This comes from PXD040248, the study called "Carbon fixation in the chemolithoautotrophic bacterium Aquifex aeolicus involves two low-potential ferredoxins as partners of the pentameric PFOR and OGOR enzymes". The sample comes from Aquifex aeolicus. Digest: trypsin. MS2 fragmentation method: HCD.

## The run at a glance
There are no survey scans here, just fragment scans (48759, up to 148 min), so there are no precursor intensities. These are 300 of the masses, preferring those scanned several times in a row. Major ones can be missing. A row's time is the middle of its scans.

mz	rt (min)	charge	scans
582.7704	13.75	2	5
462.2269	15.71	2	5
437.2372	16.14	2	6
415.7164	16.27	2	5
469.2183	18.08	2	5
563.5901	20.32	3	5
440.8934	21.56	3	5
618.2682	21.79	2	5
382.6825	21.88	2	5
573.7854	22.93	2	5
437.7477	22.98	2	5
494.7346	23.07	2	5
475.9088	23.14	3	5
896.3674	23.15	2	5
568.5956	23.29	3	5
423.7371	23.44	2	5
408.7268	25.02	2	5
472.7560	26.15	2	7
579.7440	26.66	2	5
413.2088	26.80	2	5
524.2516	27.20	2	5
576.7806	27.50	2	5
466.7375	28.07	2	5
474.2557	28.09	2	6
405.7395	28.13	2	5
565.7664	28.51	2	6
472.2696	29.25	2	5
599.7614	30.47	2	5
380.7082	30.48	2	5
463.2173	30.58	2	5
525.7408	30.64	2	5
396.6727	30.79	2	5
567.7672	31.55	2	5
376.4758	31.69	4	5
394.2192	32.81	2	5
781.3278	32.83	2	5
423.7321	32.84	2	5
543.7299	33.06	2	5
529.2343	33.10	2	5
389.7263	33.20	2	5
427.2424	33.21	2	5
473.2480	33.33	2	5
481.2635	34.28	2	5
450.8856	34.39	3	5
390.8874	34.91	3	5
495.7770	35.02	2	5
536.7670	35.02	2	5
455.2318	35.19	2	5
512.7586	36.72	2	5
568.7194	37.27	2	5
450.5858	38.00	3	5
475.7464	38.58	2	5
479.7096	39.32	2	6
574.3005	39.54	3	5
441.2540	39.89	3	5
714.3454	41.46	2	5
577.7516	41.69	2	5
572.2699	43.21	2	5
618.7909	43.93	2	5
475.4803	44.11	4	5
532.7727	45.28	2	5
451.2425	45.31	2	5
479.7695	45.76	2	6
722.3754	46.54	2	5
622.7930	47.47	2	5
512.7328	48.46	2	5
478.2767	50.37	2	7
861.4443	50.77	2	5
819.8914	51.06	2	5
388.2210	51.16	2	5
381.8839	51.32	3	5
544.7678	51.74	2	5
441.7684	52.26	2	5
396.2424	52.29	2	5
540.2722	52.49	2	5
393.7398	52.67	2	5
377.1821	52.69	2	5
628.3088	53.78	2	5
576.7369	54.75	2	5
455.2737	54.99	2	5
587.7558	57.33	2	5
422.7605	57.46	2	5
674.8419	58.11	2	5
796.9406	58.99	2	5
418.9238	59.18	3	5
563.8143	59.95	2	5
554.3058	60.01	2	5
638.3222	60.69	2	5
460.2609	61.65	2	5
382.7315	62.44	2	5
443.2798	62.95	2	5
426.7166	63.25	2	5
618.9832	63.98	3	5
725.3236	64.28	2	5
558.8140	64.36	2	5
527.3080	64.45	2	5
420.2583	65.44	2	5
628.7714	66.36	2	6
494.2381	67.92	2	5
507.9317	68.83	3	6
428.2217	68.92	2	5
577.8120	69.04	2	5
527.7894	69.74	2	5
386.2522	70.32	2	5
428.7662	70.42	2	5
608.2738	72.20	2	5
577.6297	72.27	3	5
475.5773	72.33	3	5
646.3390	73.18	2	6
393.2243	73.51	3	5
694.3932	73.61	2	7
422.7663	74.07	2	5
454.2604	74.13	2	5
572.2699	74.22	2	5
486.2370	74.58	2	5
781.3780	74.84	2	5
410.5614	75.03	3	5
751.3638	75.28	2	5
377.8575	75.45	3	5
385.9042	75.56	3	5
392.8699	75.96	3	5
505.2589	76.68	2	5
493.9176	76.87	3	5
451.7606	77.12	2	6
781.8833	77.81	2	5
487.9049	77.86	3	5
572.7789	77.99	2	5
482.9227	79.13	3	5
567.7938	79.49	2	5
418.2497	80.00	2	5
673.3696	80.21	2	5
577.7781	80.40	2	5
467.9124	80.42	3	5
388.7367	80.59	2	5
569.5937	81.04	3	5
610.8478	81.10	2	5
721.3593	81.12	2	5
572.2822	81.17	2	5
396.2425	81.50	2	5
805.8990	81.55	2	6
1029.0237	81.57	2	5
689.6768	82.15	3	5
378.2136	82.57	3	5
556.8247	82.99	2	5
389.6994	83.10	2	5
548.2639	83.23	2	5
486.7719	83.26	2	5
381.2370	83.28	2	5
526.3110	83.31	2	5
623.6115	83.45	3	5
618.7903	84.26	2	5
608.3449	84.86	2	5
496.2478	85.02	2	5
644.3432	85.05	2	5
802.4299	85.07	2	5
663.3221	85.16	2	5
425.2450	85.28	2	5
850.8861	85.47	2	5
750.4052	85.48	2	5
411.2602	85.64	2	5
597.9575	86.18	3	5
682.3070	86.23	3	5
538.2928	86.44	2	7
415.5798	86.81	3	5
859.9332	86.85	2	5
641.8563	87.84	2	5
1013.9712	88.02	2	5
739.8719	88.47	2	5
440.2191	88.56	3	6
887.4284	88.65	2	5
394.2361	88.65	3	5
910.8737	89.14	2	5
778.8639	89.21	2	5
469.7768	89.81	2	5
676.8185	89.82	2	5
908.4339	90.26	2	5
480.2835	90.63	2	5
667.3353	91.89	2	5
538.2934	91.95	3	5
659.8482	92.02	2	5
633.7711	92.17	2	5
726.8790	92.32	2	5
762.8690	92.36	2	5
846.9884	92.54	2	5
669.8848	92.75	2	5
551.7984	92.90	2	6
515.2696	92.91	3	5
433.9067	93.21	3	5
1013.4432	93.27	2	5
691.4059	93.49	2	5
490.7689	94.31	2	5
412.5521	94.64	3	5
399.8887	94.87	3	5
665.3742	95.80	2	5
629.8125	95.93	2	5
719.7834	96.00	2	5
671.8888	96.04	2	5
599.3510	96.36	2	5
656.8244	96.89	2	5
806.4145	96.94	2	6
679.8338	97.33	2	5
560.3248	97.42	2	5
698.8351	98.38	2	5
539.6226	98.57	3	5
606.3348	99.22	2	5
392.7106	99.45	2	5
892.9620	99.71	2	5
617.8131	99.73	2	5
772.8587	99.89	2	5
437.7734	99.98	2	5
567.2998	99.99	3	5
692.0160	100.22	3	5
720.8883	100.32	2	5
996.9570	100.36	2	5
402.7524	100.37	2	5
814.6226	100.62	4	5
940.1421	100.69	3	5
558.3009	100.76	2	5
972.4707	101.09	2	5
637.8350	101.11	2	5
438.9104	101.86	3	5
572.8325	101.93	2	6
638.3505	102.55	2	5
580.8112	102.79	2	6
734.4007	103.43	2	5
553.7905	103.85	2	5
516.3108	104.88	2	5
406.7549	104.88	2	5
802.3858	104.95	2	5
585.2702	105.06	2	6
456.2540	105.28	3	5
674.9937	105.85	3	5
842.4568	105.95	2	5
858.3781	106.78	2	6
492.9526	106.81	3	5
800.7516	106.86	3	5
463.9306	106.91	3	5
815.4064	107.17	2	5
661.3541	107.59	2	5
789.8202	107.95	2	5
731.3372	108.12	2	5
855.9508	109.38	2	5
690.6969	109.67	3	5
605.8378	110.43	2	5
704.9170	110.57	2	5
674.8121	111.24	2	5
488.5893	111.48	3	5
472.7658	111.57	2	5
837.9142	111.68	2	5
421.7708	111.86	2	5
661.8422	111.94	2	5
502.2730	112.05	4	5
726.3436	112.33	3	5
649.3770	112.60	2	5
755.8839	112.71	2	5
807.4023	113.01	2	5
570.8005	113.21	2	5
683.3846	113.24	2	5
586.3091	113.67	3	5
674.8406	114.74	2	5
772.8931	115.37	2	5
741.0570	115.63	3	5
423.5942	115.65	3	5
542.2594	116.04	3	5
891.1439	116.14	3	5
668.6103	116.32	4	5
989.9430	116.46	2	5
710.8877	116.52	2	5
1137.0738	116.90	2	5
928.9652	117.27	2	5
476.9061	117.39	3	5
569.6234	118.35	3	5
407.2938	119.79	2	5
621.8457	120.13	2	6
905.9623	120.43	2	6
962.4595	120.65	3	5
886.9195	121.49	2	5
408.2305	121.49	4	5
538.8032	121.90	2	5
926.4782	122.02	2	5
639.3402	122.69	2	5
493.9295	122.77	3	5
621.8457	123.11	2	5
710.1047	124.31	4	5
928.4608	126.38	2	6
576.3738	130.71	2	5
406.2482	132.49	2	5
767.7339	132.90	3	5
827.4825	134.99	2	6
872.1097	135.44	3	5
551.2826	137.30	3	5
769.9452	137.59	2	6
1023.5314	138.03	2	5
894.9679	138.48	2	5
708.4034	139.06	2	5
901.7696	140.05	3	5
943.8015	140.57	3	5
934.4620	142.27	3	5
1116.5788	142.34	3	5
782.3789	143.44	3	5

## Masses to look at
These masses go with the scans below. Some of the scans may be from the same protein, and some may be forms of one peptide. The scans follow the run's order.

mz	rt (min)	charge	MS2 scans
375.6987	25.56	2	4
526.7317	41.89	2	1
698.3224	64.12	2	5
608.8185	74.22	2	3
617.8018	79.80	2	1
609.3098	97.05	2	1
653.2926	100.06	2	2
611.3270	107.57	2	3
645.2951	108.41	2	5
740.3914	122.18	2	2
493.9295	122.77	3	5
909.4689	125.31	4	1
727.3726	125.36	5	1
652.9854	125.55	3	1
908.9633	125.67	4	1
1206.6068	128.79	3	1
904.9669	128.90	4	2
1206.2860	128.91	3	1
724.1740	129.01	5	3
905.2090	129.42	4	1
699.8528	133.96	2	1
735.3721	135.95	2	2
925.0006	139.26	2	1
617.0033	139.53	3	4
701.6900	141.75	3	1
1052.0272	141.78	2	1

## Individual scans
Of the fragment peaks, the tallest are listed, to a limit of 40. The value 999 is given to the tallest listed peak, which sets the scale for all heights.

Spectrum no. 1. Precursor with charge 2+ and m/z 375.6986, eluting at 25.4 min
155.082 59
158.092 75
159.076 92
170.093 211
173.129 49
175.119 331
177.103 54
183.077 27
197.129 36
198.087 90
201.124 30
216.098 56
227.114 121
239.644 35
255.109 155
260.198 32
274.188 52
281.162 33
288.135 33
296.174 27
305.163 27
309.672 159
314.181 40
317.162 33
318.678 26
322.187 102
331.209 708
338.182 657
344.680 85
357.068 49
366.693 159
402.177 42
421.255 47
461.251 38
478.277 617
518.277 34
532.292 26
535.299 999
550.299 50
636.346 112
Peak labels: 175.119 y1 +R | 274.188 y2 +V | 331.209 y3 +G | 478.277 y4 +F | 239.644 y4^2 | 535.299 y5 +G | 636.346 y6 +T | 318.678 y6^2 | 216.098 b3 +GGT | 158.092 y1-NH3 | 314.181 y3-NH3 | 461.251 y4-NH3 | 518.277 y5-NH3 | 309.672 y6-H2O^2 | 338.182 y7-H2O^2 | 198.087 b3-H2O | 255.109 b4-H2O | 402.177 b5-H2O | 366.693 parent-H2O^2 | 159.076 internal GT
Proposed sequence: GGTGFGVR
Probability: 0.99
Protein: Probable cytosol aminopeptidase (pepA, O67868)

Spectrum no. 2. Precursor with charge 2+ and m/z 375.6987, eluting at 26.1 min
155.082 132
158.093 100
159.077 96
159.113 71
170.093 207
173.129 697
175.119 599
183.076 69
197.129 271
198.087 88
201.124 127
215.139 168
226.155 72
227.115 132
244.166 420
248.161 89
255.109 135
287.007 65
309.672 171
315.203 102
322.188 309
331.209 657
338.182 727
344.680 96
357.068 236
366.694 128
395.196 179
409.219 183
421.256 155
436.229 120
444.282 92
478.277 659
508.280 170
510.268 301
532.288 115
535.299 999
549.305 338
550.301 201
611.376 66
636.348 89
Same precursor as scan 1. Recurring here: that scan's y1, y3, y4, y5 and y6.
Peak labels: 175.119 y1 +R | 331.209 y3 +GV | 478.277 y4 +F | 535.299 y5 +G | 636.348 y6 +T | 158.093 y1-NH3 | 309.672 y6-H2O^2 | 338.182 y7-H2O^2 | 198.087 b3-H2O | 255.109 b4-H2O | 366.694 parent-H2O^2 | 159.077 internal GT
Proposed sequence: GGTGFGVR
Probability: 0.99
Protein: Probable cytosol aminopeptidase (pepA, O67868)

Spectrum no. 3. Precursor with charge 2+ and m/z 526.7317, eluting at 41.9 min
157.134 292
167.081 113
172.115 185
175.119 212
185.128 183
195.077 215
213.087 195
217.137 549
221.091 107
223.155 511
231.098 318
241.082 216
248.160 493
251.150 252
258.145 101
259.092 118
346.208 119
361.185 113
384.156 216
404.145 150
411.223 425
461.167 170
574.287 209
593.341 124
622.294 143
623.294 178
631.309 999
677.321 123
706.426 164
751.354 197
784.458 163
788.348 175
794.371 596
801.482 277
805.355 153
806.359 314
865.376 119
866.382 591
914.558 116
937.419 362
Peak labels: 248.160 y2 +TK | 411.223 y3 +Y | 574.287 y4 +Y | 631.309 y5 +G | 794.371 y6 +Y | 259.092 b2 +EE | 241.082 b2-H2O | 404.145 b3-H2O | 461.167 b4-H2O | 231.098 a2 | 384.156 internal YGY
Proposed sequence: EEYGYYTK
Probability: 0.99
Protein: Probable cytosol aminopeptidase (pepA, O67868)

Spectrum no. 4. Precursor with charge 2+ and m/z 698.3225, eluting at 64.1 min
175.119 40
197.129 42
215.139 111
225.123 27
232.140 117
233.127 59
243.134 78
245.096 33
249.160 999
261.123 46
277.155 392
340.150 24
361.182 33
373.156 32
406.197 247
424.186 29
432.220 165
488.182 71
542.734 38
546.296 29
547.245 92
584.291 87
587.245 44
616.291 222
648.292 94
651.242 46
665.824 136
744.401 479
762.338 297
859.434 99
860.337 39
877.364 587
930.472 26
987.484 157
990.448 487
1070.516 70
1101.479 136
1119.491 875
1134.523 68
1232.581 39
Peak labels: 175.119 y1 +R | 232.140 y2 +G | 361.182 y3 +E | 432.220 y4 +A | 547.245 y5 +D | 648.292 y6 +T | 762.338 y7 +N | 877.364 y8 +D | 990.448 y9 +I | 1119.491 y10 +E | 1232.581 y11 +I | 277.155 b2 +YI | 406.197 b3 +E | 373.156 y7-NH3^2 | 860.337 y8-NH3 | 1101.479 y10-H2O | 249.160 a2 | 215.139 internal IE-CO | 225.123 internal IE-H2O | 243.134 internal IE
Proposed sequence: YIEIDNTDAEGR
Probability: 0.99
Protein: Probable cytosol aminopeptidase (pepA, O67868)

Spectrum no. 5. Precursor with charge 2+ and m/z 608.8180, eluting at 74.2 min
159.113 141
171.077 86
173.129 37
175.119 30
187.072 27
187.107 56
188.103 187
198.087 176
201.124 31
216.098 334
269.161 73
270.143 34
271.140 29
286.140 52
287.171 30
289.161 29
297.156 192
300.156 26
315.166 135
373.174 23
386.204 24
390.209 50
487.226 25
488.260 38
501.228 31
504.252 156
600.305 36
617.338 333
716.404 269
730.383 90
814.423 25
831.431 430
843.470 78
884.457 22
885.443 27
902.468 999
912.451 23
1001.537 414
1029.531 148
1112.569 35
Peak labels: 175.119 y1 +R | 289.161 y3 +GG | 390.209 y4 +T | 504.252 y5 +N | 617.338 y6 +L | 716.404 y7 +V | 831.431 y8 +D | 902.468 y9 +A | 1001.537 y10 +V | 216.098 b2 +NT | 315.166 b3 +V | 386.204 b4 +A | 501.228 b5 +D | 487.226 y5-NH3 | 884.457 y9-H2O | 885.443 y9-NH3 | 198.087 b2-H2O | 297.156 b3-H2O | 188.103 a2 | 287.171 a3 | 173.129 internal TV-CO | 187.072 internal AD | 201.124 internal TV | 286.140 internal VAD
Proposed sequence: NTVADVLNTGGR
Probability: 0.99
Protein: Probable cytosol aminopeptidase (pepA, O67868)

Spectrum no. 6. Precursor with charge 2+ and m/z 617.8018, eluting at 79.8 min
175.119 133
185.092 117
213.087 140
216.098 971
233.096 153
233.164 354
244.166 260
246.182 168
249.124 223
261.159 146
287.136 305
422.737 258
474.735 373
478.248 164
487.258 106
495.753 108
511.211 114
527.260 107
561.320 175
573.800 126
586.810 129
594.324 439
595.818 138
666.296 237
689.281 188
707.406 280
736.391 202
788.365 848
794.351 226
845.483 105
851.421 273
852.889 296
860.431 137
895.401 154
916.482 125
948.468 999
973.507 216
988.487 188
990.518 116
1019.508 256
Peak labels: 736.391 y6 | 851.421 y7 +D | 948.468 y8 +P | 474.735 y8^2 | 1019.508 y9 +A | 216.098 b2 +TN | 287.136 b3 +A | 689.281 internal PDFAEE
Proposed sequence: TNAPDFAEEIK
Probability: 0.80
Protein: Probable cytosol aminopeptidase (pepA, O67868), if the peptide is right

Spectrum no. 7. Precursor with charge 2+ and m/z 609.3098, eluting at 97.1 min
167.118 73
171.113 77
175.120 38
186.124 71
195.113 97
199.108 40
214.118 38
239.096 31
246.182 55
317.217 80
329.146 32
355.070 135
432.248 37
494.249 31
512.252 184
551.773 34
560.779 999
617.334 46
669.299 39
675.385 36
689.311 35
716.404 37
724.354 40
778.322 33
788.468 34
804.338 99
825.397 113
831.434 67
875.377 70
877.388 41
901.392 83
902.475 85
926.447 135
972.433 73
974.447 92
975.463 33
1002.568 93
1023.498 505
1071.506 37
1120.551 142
Compared with scan 5, this peptide measures about 0.98 Da heavier. Recurring here: scan 5's y1, y6, y7, y8 and y9.
Peak labels: 175.120 y1 +R | 617.334 y6 | 716.404 y7 +V | 831.434 y8 +D | 902.475 y9 +A
Proposed sequence: N[Deamidated]TVADVLNTGGR
Probability: 0.70
Protein: Probable cytosol aminopeptidase (pepA, O67868), if the peptide is right

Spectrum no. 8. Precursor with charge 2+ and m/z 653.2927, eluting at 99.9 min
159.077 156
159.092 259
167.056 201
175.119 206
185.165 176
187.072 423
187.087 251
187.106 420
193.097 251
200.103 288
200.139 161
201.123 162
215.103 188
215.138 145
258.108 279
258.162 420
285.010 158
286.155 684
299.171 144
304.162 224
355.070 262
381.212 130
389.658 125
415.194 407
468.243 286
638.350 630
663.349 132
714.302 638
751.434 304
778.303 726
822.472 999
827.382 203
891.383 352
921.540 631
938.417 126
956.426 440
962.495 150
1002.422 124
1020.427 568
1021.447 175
Peak labels: 175.119 y1 +R | 304.162 y2 +E | 778.303 y6 | 389.658 y6^2 | 891.383 y7 +L | 1020.427 y8 +E | 286.155 b2 +VW | 415.194 b3 +E | 1002.422 b8 | 714.302 y6-CH4SO | 956.426 y8-CH4SO | 258.162 a2 | 159.092 immonium W
Proposed sequence: VWELPM[Oxidation]DDER
Probability: 0.99
Protein: Probable cytosol aminopeptidase (pepA, O67868)
Further peaks fit a co-eluting peptide: GEAQVAIGISSFK [z=2] - 187.072 b2 | 258.108 b3 | 381.212 y3 | 468.243 y4 | 638.350 y6 | 751.434 y7 | 822.472 y8 | 921.540 y9

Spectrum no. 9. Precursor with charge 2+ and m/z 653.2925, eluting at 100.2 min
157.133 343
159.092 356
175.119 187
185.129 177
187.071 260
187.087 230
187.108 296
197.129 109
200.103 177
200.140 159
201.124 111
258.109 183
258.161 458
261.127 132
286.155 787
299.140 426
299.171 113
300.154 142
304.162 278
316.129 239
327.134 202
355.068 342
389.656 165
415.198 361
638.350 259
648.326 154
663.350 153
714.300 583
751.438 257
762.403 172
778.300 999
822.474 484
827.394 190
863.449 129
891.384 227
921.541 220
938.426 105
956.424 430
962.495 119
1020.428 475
The same precursor as scan 8 and at about the same time. The peaks in common include that scan's b2, b3, y1, y2, y6, y6^2, y7 and y8.
Peak labels: 175.119 y1 +R | 304.162 y2 +E | 778.300 y6 | 389.656 y6^2 | 891.384 y7 +L | 1020.428 y8 +E | 286.155 b2 +VW | 415.198 b3 +E | 714.300 y6-CH4SO | 827.394 y7-CH4SO | 938.426 b8-CH4SO | 258.161 a2 | 159.092 immonium W
Proposed sequence: VWELPM[Oxidation]DDER
Probability: 0.99
Protein: Probable cytosol aminopeptidase (pepA, O67868)
Further peaks fit a co-eluting peptide: GEAQVAIGISSFK [z=2] - 187.071 b2 | 258.109 b3 | 638.350 y6 | 751.438 y7 | 822.474 y8 | 921.541 y9

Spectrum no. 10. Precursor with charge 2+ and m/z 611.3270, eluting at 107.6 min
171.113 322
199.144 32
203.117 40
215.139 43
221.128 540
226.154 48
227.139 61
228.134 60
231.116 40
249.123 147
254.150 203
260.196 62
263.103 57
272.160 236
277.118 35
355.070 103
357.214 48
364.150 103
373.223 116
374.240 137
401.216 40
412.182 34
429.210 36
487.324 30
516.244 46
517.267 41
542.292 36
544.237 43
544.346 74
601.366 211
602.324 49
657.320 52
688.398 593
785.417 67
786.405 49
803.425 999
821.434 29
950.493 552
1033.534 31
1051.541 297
Peak labels: 260.196 y2 +IK | 374.240 y3 +N | 487.324 y4 +L | 544.346 y5 +G | 601.366 y6 +G | 688.398 y7 +S | 803.425 y8 +D | 950.493 y9 +F | 1051.541 y10 +T | 171.113 b2 +GL | 272.160 b3 +T | 357.214 y3-NH3 | 785.417 y8-H2O | 786.405 y8-NH3 | 1033.534 y10-H2O | 517.267 y10-H2O^2 | 254.150 b3-H2O | 401.216 b4-H2O | 516.244 b5-H2O | 602.324 parent-H2O^2 | 215.139 internal LT | 221.128 internal TF-CO | 228.134 internal LN | 249.123 internal TF | 263.103 internal FD | 364.150 internal TFD
Proposed sequence: GLTFDSGGLNIK
Probability: 0.99
Protein: Probable cytosol aminopeptidase (pepA, O67868)

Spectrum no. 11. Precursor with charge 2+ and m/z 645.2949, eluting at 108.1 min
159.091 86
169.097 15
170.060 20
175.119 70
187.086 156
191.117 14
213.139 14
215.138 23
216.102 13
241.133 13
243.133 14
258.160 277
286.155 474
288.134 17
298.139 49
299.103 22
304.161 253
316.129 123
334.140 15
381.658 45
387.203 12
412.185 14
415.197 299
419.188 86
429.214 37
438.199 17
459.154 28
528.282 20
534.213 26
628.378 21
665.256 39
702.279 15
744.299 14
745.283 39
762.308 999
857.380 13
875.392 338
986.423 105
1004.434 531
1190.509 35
Relative to scan 9, this peptide measures about 16.00 Da lighter. The peaks in common include that scan's b2, b3, y1 and y2. Moved by the same mass, divided by the ion's charge: that scan's y6 to 762.308, y6^2 to 381.658, y7 to 875.392, y8 to 1004.434.
Peak labels: 175.119 y1 +R | 304.161 y2 +E | 419.188 y3 +D | 534.213 y4 +D | 665.256 y5 +M | 762.308 y6 +P | 381.658 y6^2 | 875.392 y7 +L | 438.199 y7^2 | 1004.434 y8 +E | 1190.509 y9 +W | 286.155 b2 +VW | 415.197 b3 +E | 528.282 b4 +L | 986.423 b8 | 744.299 y6-H2O | 745.283 y6-NH3 | 857.380 y7-H2O | 258.160 a2 | 387.203 a3 | 215.138 internal EL-CO | 243.133 internal EL | 288.134 internal WE-CO | 316.129 internal WE | 429.214 internal WEL | 459.154 internal PMDD | 159.091 immonium W
Proposed sequence: VWELPMDDER
Probability: 0.99
Protein: Probable cytosol aminopeptidase (pepA, O67868)

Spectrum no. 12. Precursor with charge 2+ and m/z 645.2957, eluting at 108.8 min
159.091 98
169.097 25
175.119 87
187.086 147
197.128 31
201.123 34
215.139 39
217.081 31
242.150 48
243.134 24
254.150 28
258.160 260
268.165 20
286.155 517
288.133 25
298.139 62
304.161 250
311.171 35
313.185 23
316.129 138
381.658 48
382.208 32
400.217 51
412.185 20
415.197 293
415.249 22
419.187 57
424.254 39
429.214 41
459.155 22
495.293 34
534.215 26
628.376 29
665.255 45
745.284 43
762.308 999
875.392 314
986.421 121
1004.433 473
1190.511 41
The same precursor as scan 11. Recurring here: scan 11's y3, y4, y5, y6, y6^2, y7, y8 and y9.
Peak labels: 175.119 y1 +R | 304.161 y2 +E | 419.187 y3 +D | 534.215 y4 +D | 665.255 y5 +M | 762.308 y6 +P | 381.658 y6^2 | 875.392 y7 +L | 1004.433 y8 +E | 1190.511 y9 +W | 286.155 b2 +VW | 415.197 b3 +E | 986.421 b8 | 745.284 y6-NH3 | 258.160 a2 | 215.139 internal EL-CO | 243.134 internal EL | 288.133 internal WE-CO | 316.129 internal WE | 429.214 internal WEL | 459.155 internal PMDD | 159.091 immonium W
Proposed sequence: VWELPMDDER
Probability: 0.99
Protein: Probable cytosol aminopeptidase (pepA, O67868)

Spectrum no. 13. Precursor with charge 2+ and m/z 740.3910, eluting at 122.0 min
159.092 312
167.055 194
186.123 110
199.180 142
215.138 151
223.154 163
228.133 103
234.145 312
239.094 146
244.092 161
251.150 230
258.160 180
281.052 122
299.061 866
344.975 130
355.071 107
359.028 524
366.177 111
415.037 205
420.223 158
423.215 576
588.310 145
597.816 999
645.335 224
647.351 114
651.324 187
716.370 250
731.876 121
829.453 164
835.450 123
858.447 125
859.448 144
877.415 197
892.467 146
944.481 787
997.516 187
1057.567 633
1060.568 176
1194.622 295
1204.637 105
Peak labels: 234.145 y2 +SK | 420.223 y3 +W | 588.310 y5 +PA | 645.335 y6 +G | 716.370 y7 +A | 829.453 y8 +I | 944.481 y9 +D | 1057.567 y10 +L | 1194.622 y11 +H | 597.816 y11^2 | 647.351 y12^2 +V | 423.215 b3 +WVH | 651.324 b5 +LD | 835.450 b7 +IA | 892.467 b8 +G | 1060.568 b10 +PA | 258.160 a2 | 731.876 parent-NH3^2 | 223.154 internal HL-CO | 251.150 internal HL | 366.177 internal HLD | 159.092 immonium W
Proposed sequence: WVHLDIAGPAWSK
Probability: 0.99
Protein: Probable cytosol aminopeptidase (pepA, O67868)

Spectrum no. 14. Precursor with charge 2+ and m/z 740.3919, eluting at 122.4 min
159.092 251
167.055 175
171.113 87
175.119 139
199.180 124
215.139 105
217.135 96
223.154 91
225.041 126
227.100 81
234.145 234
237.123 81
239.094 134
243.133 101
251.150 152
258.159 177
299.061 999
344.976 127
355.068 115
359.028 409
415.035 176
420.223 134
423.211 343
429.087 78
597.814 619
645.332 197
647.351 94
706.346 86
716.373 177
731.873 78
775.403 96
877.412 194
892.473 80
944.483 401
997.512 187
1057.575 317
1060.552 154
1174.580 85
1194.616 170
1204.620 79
Same precursor as scan 13 and at about the same time. Recurring here: scan 13's y3, y6, y7, y9, y10, y11, y11^2 and y12^2.
Peak labels: 234.145 y2 +SK | 420.223 y3 +W | 645.332 y6 +GPA | 716.373 y7 +A | 944.483 y9 +DI | 1057.575 y10 +L | 1194.616 y11 +H | 597.814 y11^2 | 647.351 y12^2 +V | 423.211 b3 +WVH | 892.473 b8 | 1060.552 b10 +PA | 258.159 a2 | 731.873 parent-NH3^2 | 223.154 internal HL-CO | 251.150 internal HL | 159.092 immonium W
Proposed sequence: WVHLDIAGPAWSK
Probability: 0.99
Protein: Probable cytosol aminopeptidase (pepA, O67868)

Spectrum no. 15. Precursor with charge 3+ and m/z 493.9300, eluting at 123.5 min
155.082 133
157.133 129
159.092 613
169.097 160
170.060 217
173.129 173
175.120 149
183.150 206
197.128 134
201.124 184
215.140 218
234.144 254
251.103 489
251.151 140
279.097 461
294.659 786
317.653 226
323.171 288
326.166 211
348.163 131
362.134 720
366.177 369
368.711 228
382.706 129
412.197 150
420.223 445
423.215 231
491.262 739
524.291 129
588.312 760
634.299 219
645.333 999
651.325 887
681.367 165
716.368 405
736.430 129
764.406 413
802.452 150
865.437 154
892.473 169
The same neutral mass as scan 13, in a different charge state. Recurring here: that scan's b3, b5, b8, y2, y3, y5, y6 and y7.
Peak labels: 234.144 y2 +SK | 420.223 y3 +W | 491.262 y4 +A | 588.312 y5 +P | 294.659 y5^2 | 645.333 y6 +G | 323.171 y6^2 | 716.368 y7 +A | 423.215 b3 +WVH | 651.325 b5 +LD | 326.166 b5^2 | 764.406 b6 +I | 382.706 b6^2 | 892.473 b8 +AG | 155.082 internal GP | 169.097 internal PA | 251.151 internal HL | 366.177 internal HLD | 412.197 internal GPAW | 159.092 immonium W
Proposed sequence: WVHLDIAGPAWSK
Probability: 0.99
Protein: Probable cytosol aminopeptidase (pepA, O67868)

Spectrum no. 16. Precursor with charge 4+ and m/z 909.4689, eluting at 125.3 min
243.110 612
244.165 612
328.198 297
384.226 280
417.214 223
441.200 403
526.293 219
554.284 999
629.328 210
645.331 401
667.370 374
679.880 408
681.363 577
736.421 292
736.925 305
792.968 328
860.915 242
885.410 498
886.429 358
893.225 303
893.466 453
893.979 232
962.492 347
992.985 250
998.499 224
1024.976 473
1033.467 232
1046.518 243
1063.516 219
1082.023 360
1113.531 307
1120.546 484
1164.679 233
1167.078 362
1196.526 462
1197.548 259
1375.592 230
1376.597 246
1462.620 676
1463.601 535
Peak labels: 860.915 y15^2 | 1024.976 y19^2 | 384.226 b4 | 1164.679 b11 | 679.880 b13^2 +HG | 736.421 b14^2 +L | 792.968 b15^2 +I | 992.985 y19-CH4SO^2 | 736.925 b14^2 M+1
Proposed sequence: AIAQLKPDVEVHGLIGAAENM[Oxidation]PDGNAYRPDDVIK at M+2
Probability: 0.60
Protein: Probable cytosol aminopeptidase (pepA, O67868), if the peptide is right

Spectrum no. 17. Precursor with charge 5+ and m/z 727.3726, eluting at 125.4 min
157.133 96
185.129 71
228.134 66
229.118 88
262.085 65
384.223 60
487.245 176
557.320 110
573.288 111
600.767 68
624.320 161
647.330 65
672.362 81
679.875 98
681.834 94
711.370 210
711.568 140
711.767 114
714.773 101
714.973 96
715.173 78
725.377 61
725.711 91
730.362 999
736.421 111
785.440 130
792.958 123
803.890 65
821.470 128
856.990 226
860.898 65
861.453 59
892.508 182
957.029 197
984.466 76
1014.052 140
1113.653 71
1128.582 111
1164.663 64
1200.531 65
Peak labels: 624.320 y11^2 | 681.834 y12^2 +D | 730.362 y13^2 +P | 487.245 y13^3 | 803.890 y14^2 +M[Oxidation] | 860.898 y15^2 +N | 185.129 b2 +AI | 384.223 b4 +AQ | 1164.663 b11 | 679.875 b13^2 +HG | 736.421 b14^2 +L | 792.958 b15^2 +I | 821.470 b16^2 +G | 856.990 b17^2 +A | 892.508 b18^2 +A | 957.029 b19^2 +E | 1014.052 b20^2 +N | 725.377 b21^3 +M[Oxidation] | 157.133 a2 | 229.118 internal VE | 262.085 internal NM[Oxidation] | 725.711 b21^3 M+1
Proposed sequence: AIAQLKPDVEVHGLIGAAENM[Oxidation]PDGNAYRPDDVIK
Probability: 0.90
Protein: Probable cytosol aminopeptidase (pepA, O67868)

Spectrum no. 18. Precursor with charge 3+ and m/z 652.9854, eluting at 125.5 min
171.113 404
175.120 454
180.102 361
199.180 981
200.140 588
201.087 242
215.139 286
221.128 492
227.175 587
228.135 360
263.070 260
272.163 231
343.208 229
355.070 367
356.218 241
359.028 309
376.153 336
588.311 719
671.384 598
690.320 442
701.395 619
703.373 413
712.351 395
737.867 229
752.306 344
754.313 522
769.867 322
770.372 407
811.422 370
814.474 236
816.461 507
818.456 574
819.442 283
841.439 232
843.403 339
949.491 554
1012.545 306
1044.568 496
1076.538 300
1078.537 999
Peak labels: 175.120 y1 +R | 754.313 y6 | 712.351 y13^2 | 769.867 y14^2 +D | 843.403 y15^2 +F | 171.113 b2 +GL | 272.163 b3 +T | 690.320 y6-CH4SO | 737.867 y14-CH4SO^2 | 770.372 y14^2 M+1
Proposed sequence: GLTFDSGGLNIKPGDYM[Oxidation]R
Probability: 0.90
Protein: Probable cytosol aminopeptidase (pepA, O67868)

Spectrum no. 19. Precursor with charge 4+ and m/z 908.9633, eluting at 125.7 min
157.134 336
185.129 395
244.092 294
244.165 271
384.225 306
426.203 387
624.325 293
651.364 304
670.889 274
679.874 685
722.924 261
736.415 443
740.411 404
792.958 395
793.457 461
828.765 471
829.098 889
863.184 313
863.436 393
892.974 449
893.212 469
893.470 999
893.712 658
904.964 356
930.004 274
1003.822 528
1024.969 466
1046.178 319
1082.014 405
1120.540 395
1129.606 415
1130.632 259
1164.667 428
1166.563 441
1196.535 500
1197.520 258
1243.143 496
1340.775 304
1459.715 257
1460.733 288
Same neutral mass as scan 17, in a different charge state and at about the same time. The peaks in common include scan 17's b2, b4, b11, b13^2, b14^2, b15^2 and y11^2.
Peak labels: 624.325 y11^2 | 1459.715 y13 +PD | 1024.969 y19^2 | 1166.563 y22^2 +GLI | 1046.178 y29^3 | 185.129 b2 +AI | 384.225 b4 +AQ | 1164.667 b11 | 651.364 b12^2 +H | 679.874 b13^2 +G | 736.415 b14^2 +L | 792.958 b15^2 +I | 157.134 a2 | 793.457 b15^2 M+1
Proposed sequence: AIAQLKPDVEVHGLIGAAENM[Oxidation]PDGNAYRPDDVIK
Probability: 0.90
Protein: Probable cytosol aminopeptidase (pepA, O67868)

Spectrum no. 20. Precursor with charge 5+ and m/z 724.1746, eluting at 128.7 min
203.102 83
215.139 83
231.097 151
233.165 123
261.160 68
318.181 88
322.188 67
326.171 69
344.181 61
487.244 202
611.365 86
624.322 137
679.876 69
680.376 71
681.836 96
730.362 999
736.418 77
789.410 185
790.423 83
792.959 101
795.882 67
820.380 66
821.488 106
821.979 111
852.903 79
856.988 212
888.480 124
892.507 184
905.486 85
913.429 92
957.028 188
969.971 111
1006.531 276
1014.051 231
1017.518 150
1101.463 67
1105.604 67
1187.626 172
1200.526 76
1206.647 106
Relative to scan 19, this peptide measures about 15.99 Da lighter. The peaks in common include that scan's b13^2, b14^2, b15^2 and y11^2.
Peak labels: 624.322 y11^2 | 681.836 y12^2 +D | 730.362 y13^2 +P | 487.244 y13^3 | 795.882 y14^2 +M | 852.903 y15^2 +N | 679.876 b13^2 | 736.418 b14^2 +L | 792.959 b15^2 +I | 856.988 b17^2 +GA | 892.507 b18^2 +A | 957.028 b19^2 +E | 1014.051 b20^2 +N | 680.376 b13^2 M+1
Proposed sequence: AIAQLKPDVEVHGLIGAAENMPDGNAYRPDDVIK
Probability: 0.90
Protein: Probable cytosol aminopeptidase (pepA, O67868)
Further peaks fit a co-eluting peptide: FLGLEVGVINSDGK [z=2] - 261.160 b2 | 318.181 b3 | 789.410 y8 | 888.480 y9 | 1017.518 y10 | 1187.626 y12

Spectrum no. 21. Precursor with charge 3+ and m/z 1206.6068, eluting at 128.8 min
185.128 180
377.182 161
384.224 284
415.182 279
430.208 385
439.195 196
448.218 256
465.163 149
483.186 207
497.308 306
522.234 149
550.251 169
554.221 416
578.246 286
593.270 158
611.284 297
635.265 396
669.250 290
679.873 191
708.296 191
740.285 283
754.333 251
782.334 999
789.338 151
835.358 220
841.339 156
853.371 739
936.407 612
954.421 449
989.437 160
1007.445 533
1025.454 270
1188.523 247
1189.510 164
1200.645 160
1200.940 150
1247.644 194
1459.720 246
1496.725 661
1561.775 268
Peak labels: 1247.644 y11 | 1459.720 y13 +PD | 1496.725 y28^2 | 185.128 b2 +AI | 384.224 b4 +AQ | 497.308 b5 +L | 679.873 b13^2
Proposed sequence: AIAQLKPDVEVHGLIGAAENMPDGNAYRPDDVIK at M+1
Probability: 0.55
Protein: Probable cytosol aminopeptidase (pepA, O67868), if the peptide is right

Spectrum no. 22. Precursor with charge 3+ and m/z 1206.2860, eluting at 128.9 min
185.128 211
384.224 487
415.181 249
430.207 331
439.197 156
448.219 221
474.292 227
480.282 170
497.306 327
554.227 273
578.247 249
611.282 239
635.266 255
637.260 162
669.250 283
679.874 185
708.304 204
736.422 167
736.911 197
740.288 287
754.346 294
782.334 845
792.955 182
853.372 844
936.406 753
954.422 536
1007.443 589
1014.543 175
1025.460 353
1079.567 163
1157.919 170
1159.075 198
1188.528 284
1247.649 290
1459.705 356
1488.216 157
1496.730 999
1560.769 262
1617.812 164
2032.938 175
Same neutral mass as scan 20, in a different charge state and at about the same time. Recurring here: that scan's b13^2, b14^2 and b15^2.
Peak labels: 474.292 y4 | 1247.649 y11 | 1459.705 y13 +PD | 2032.938 y19 | 1496.730 y28^2 | 1560.769 y29^2 +K | 185.128 b2 +AI | 384.224 b4 +AQ | 497.306 b5 +L | 679.874 b13^2 | 736.422 b14^2 +L | 792.955 b15^2 +I | 1079.567 b21^2 | 1488.216 y28-NH3^2 | 480.282 b5-NH3
Proposed sequence: AIAQLKPDVEVHGLIGAAENMPDGNAYRPDDVIK
Probability: 0.90
Protein: Probable cytosol aminopeptidase (pepA, O67868)

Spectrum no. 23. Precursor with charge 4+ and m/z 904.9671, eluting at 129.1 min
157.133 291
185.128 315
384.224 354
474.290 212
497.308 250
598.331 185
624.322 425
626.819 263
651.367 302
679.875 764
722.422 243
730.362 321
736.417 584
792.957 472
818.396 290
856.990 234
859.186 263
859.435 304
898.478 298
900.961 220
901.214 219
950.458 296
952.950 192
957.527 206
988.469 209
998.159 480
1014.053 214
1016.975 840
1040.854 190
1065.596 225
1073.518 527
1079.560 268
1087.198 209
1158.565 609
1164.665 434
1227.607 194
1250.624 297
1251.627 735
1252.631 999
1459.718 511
The same neutral mass as scan 20, at another charge and at about the same time. Recurring here: scan 20's b13^2, b14^2, b15^2, b17^2, b20^2, y11^2 and y13^2.
Peak labels: 474.290 y4 | 624.322 y11^2 | 1459.718 y13 +PD | 730.362 y13^2 | 952.950 y17^2 | 988.469 y18^2 +A | 1016.975 y19^2 +G | 1073.518 y20^2 +I | 1158.565 y22^2 +GL | 818.396 y23^3 +H | 998.159 y28^3 | 1040.854 y29^3 +K | 185.128 b2 +AI | 384.224 b4 +AQ | 497.308 b5 +L | 1065.596 b10 | 1164.665 b11 +V | 651.367 b12^2 +H | 679.875 b13^2 +G | 736.417 b14^2 +L | 792.957 b15^2 +I | 856.990 b17^2 +GA | 1014.053 b20^2 +AEN | 1079.560 b21^2 +M | 157.133 a2
Proposed sequence: AIAQLKPDVEVHGLIGAAENMPDGNAYRPDDVIK
Probability: 0.90
Protein: Probable cytosol aminopeptidase (pepA, O67868)

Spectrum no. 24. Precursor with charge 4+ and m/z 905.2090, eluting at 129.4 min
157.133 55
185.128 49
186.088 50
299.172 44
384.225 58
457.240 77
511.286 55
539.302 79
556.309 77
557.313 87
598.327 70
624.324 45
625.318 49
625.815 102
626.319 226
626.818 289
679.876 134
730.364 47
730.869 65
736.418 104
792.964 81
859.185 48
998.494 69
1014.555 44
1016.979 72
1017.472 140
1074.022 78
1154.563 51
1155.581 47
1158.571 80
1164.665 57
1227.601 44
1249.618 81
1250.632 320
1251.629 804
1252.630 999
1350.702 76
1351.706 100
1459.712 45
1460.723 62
Relative to scan 23, this peptide measures about 0.97 Da heavier. Shared peaks include scan 23's b4, b11, b13^2, b14^2, b15^2, y11^2, y13 and y13^2. Shifted by that mass, divided by the ion's charge: that scan's b20^2 to 1014.555, y19^2 to 1017.472, y20^2 to 1074.022, y28^3 to 998.494.
Peak labels: 624.324 y11^2 | 1459.712 y13 +PD | 730.364 y13^2 | 1017.472 y19^2 | 1074.022 y20^2 +I | 1227.601 y23^2 +HGL | 998.494 y28^3 | 859.185 y32^4 | 185.128 b2 +AI | 384.225 b4 +AQ | 1164.665 b11 | 679.876 b13^2 +HG | 736.418 b14^2 +L | 792.964 b15^2 +I | 1014.555 b20^2 | 157.133 a2 | 730.869 y13^2 M+1 | 1460.723 y13 M+1
Proposed sequence: AIAQLKPDVEVHGLIGAAEN[Deamidated]MPDGNAYRPDDVIK
Probability: 0.80
Protein: Probable cytosol aminopeptidase (pepA, O67868), if the peptide is right

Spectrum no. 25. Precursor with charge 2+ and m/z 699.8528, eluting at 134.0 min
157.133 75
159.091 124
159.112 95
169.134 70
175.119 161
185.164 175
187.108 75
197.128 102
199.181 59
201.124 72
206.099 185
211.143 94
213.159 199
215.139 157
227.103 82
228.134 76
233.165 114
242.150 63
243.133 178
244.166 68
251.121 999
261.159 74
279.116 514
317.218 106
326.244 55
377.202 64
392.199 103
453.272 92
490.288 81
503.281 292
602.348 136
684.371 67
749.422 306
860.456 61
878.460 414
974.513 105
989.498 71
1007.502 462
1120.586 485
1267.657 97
Peak labels: 317.218 y3 +GIK | 503.281 y5 +GE | 602.348 y6 +V | 749.422 y7 +F | 878.460 y8 +E | 1007.502 y9 +E | 1120.586 y10 +L | 1267.657 y11 +F | 279.116 b2 +MF | 392.199 b3 +L | 860.456 y8-H2O | 989.498 y9-H2O | 251.121 a2 | 215.139 internal LE-CO | 233.165 internal FL-CO | 243.133 internal LE | 261.159 internal FL
Proposed sequence: MFLEEFVGEGIK
Probability: 0.99
Protein: Probable cytosol aminopeptidase (pepA, O67868)

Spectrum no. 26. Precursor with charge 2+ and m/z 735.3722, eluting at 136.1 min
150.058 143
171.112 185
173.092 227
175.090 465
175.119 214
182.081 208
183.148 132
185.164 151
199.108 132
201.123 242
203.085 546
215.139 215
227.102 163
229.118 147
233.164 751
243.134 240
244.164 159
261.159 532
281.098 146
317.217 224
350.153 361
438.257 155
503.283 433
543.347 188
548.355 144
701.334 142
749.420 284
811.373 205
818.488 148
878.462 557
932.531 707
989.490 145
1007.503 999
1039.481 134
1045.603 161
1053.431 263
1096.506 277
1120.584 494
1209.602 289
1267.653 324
Against scan 25, the neutral mass is about 71.04 Da heavier. Shared peaks include scan 25's y3, y5, y7, y8, y9, y10 and y11. Shifted by that mass: scan 25's b2 to 350.153 (b3 here).
Peak labels: 317.217 y3 +GIK | 503.283 y5 +GE | 749.420 y7 +FV | 878.462 y8 +E | 1007.503 y9 +E | 1120.584 y10 +L | 1267.653 y11 +F | 203.085 b2 +AM | 350.153 b3 +F | 989.490 y9-H2O | 175.090 a2 | 171.112 internal GI | 215.139 internal LE-CO | 233.164 internal FL-CO | 243.134 internal LE | 261.159 internal FL
Proposed sequence: AMFLEEFVGEGIK
Probability: 0.99
Protein: Probable cytosol aminopeptidase (pepA, O67868)

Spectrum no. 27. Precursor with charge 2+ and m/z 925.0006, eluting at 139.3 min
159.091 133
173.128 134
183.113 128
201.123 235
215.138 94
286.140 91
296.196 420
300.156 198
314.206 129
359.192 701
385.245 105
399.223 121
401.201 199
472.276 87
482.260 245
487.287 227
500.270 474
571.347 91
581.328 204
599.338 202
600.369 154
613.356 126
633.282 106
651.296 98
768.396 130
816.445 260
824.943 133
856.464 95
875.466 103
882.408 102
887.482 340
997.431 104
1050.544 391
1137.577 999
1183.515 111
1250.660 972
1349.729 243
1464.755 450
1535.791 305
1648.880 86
Peak labels: 359.192 y3 +PDK | 487.287 y4 +K | 600.369 y5 +L | 816.445 y7 +SE | 887.482 y8 +A | 1050.544 y9 +Y | 1137.577 y10 +S | 1250.660 y11 +L | 1349.729 y12 +V | 1464.755 y13 +D | 1535.791 y14 +A | 768.396 y14^2 | 1648.880 y15 +L | 824.943 y15^2 | 875.466 y16^2 +T | 201.123 b2 +VT | 314.206 b3 +L | 385.245 b4 +A | 500.270 b5 +D | 599.338 b6 +V | 183.113 b2-H2O | 296.196 b3-H2O | 482.260 b5-H2O | 581.328 b6-H2O | 173.128 a2 | 472.276 a5 | 571.347 a6 | 215.138 internal TL | 286.140 internal ADV | 300.156 internal LAD | 399.223 internal LADV | 401.201 internal TLAD
Proposed sequence: VTLADVLSYASELKPDK
Probability: 0.99
Protein: Probable cytosol aminopeptidase (pepA, O67868)

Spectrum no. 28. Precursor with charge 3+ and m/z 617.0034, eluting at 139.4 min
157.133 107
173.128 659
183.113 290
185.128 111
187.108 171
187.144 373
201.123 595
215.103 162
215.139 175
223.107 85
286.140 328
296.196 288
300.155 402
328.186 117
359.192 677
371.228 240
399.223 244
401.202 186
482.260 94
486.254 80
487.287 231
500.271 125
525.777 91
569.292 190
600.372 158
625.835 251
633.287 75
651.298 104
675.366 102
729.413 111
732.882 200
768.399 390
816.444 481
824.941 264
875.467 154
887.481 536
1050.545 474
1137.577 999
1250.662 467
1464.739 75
Same neutral mass as scan 27, at another charge and at about the same time. The peaks in common include scan 27's y7, y8, y9, y10, y11, y14^2, y15^2 and y16^2.
Peak labels: 359.192 y3 +PDK | 487.287 y4 +K | 600.372 y5 +L | 729.413 y6 +E | 816.444 y7 +S | 887.481 y8 +A | 1050.545 y9 +Y | 525.777 y9^2 | 1137.577 y10 +S | 569.292 y10^2 | 1250.662 y11 +L | 625.835 y11^2 | 675.366 y12^2 +V | 732.882 y13^2 +D | 768.399 y14^2 +A | 824.941 y15^2 +L | 875.467 y16^2 +T | 201.123 b2 +VT | 500.271 b5 +LAD | 183.113 b2-H2O | 296.196 b3-H2O | 482.260 b5-H2O | 173.128 a2 | 157.133 internal LA-CO | 185.128 internal LA | 187.108 internal DV-CO | 187.144 internal TL-CO | 215.103 internal DV | 215.139 internal TL | 286.140 internal ADV | 300.155 internal LAD | 328.186 internal DVL | 371.228 internal ELK | 399.223 internal LADV | 401.202 internal TLAD
Proposed sequence: VTLADVLSYASELKPDK
Probability: 0.99
Protein: Probable cytosol aminopeptidase (pepA, O67868)

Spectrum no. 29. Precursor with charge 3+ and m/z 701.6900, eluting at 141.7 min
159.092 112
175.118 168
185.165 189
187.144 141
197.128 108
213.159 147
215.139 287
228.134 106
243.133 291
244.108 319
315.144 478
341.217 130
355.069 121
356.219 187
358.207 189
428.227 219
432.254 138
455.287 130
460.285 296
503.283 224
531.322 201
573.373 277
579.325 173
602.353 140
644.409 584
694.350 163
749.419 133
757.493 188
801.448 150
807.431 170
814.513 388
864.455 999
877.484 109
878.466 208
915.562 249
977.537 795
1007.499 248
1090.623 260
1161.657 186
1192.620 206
Relative to scan 26, the neutral mass is about 633.32 Da heavier. Recurring here: that scan's y5, y7, y8 and y9.
Peak labels: 503.283 y5 | 602.353 y6 +V | 749.419 y7 +F | 878.466 y8 +E | 1007.499 y9 +E
Proposed sequence: YGGAITAAMFLEEFVGEGIK
Probability: 0.90
Protein: Probable cytosol aminopeptidase (pepA, O67868)

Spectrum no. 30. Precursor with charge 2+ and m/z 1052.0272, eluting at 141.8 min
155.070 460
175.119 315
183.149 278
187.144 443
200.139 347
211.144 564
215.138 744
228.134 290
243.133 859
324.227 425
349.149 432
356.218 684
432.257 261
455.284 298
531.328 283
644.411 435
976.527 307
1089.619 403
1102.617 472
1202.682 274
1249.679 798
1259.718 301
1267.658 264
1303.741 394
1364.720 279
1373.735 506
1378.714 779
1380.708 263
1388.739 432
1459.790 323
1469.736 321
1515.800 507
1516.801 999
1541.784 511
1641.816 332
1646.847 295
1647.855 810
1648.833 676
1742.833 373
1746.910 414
Peak labels: 1267.658 y11 | 1469.736 y13 +AM | 1641.816 y15 +TA | 349.149 b4 | 1380.708 y12-H2O
Proposed sequence: YGGAITAAMFLEEFVGEGIK
Probability: 0.60
Protein: Probable cytosol aminopeptidase (pepA, O67868), if the peptide is right

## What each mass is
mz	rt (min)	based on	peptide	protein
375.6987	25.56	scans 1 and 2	GGTGFGVR	pepA
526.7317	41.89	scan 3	EEYGYYTK	pepA
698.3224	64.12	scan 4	YIEIDNTDAEGR	pepA
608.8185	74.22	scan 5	NTVADVLNTGGR	pepA
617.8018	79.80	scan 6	TNAPDFAEEIK (uncertain)	pepA, if the peptide is right
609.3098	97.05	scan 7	N[Deamidated]TVADVLNTGGR (uncertain)	pepA, if the peptide is right
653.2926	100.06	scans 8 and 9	VWELPM[Oxidation]DDER	pepA
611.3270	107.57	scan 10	GLTFDSGGLNIK	pepA
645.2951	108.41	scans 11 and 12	VWELPMDDER	pepA
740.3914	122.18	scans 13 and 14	WVHLDIAGPAWSK	pepA
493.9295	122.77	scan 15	WVHLDIAGPAWSK	pepA
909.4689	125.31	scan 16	AIAQLKPDVEVHGLIGAAENM[Oxidation]PDGNAYRPDDVIK at M+2 (uncertain)	pepA, if the peptide is right
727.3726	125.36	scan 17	AIAQLKPDVEVHGLIGAAENM[Oxidation]PDGNAYRPDDVIK	pepA
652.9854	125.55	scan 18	GLTFDSGGLNIKPGDYM[Oxidation]R	pepA
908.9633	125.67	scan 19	AIAQLKPDVEVHGLIGAAENM[Oxidation]PDGNAYRPDDVIK	pepA
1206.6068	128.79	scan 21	AIAQLKPDVEVHGLIGAAENMPDGNAYRPDDVIK at M+1 (uncertain)	pepA, if the peptide is right
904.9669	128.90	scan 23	AIAQLKPDVEVHGLIGAAENMPDGNAYRPDDVIK	pepA
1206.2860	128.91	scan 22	AIAQLKPDVEVHGLIGAAENMPDGNAYRPDDVIK	pepA
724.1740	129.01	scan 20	AIAQLKPDVEVHGLIGAAENMPDGNAYRPDDVIK	pepA
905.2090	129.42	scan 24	AIAQLKPDVEVHGLIGAAEN[Deamidated]MPDGNAYRPDDVIK (uncertain)	pepA, if the peptide is right
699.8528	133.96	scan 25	MFLEEFVGEGIK	pepA
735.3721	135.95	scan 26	AMFLEEFVGEGIK	pepA
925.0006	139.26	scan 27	VTLADVLSYASELKPDK	pepA
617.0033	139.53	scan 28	VTLADVLSYASELKPDK	pepA
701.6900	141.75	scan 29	YGGAITAAMFLEEFVGEGIK	pepA
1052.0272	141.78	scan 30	YGGAITAAMFLEEFVGEGIK (uncertain)	pepA, if the peptide is right

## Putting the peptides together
- Scans 1, 2, 3, 4, 5, 8, 9, 10, 11, 12, 13, 14, 15, 17, 18, 19, 20, 22, 23, 25, 26, 27, 28 and 29: 13 peptides of Probable cytosol aminopeptidase (pepA, O67868). These scans cover residues 258-275, 293-326, 332-360, 404-413 and 420-480 of its 493 residues. Scans 6, 7, 16, 21, 24 and 30 may belong here too.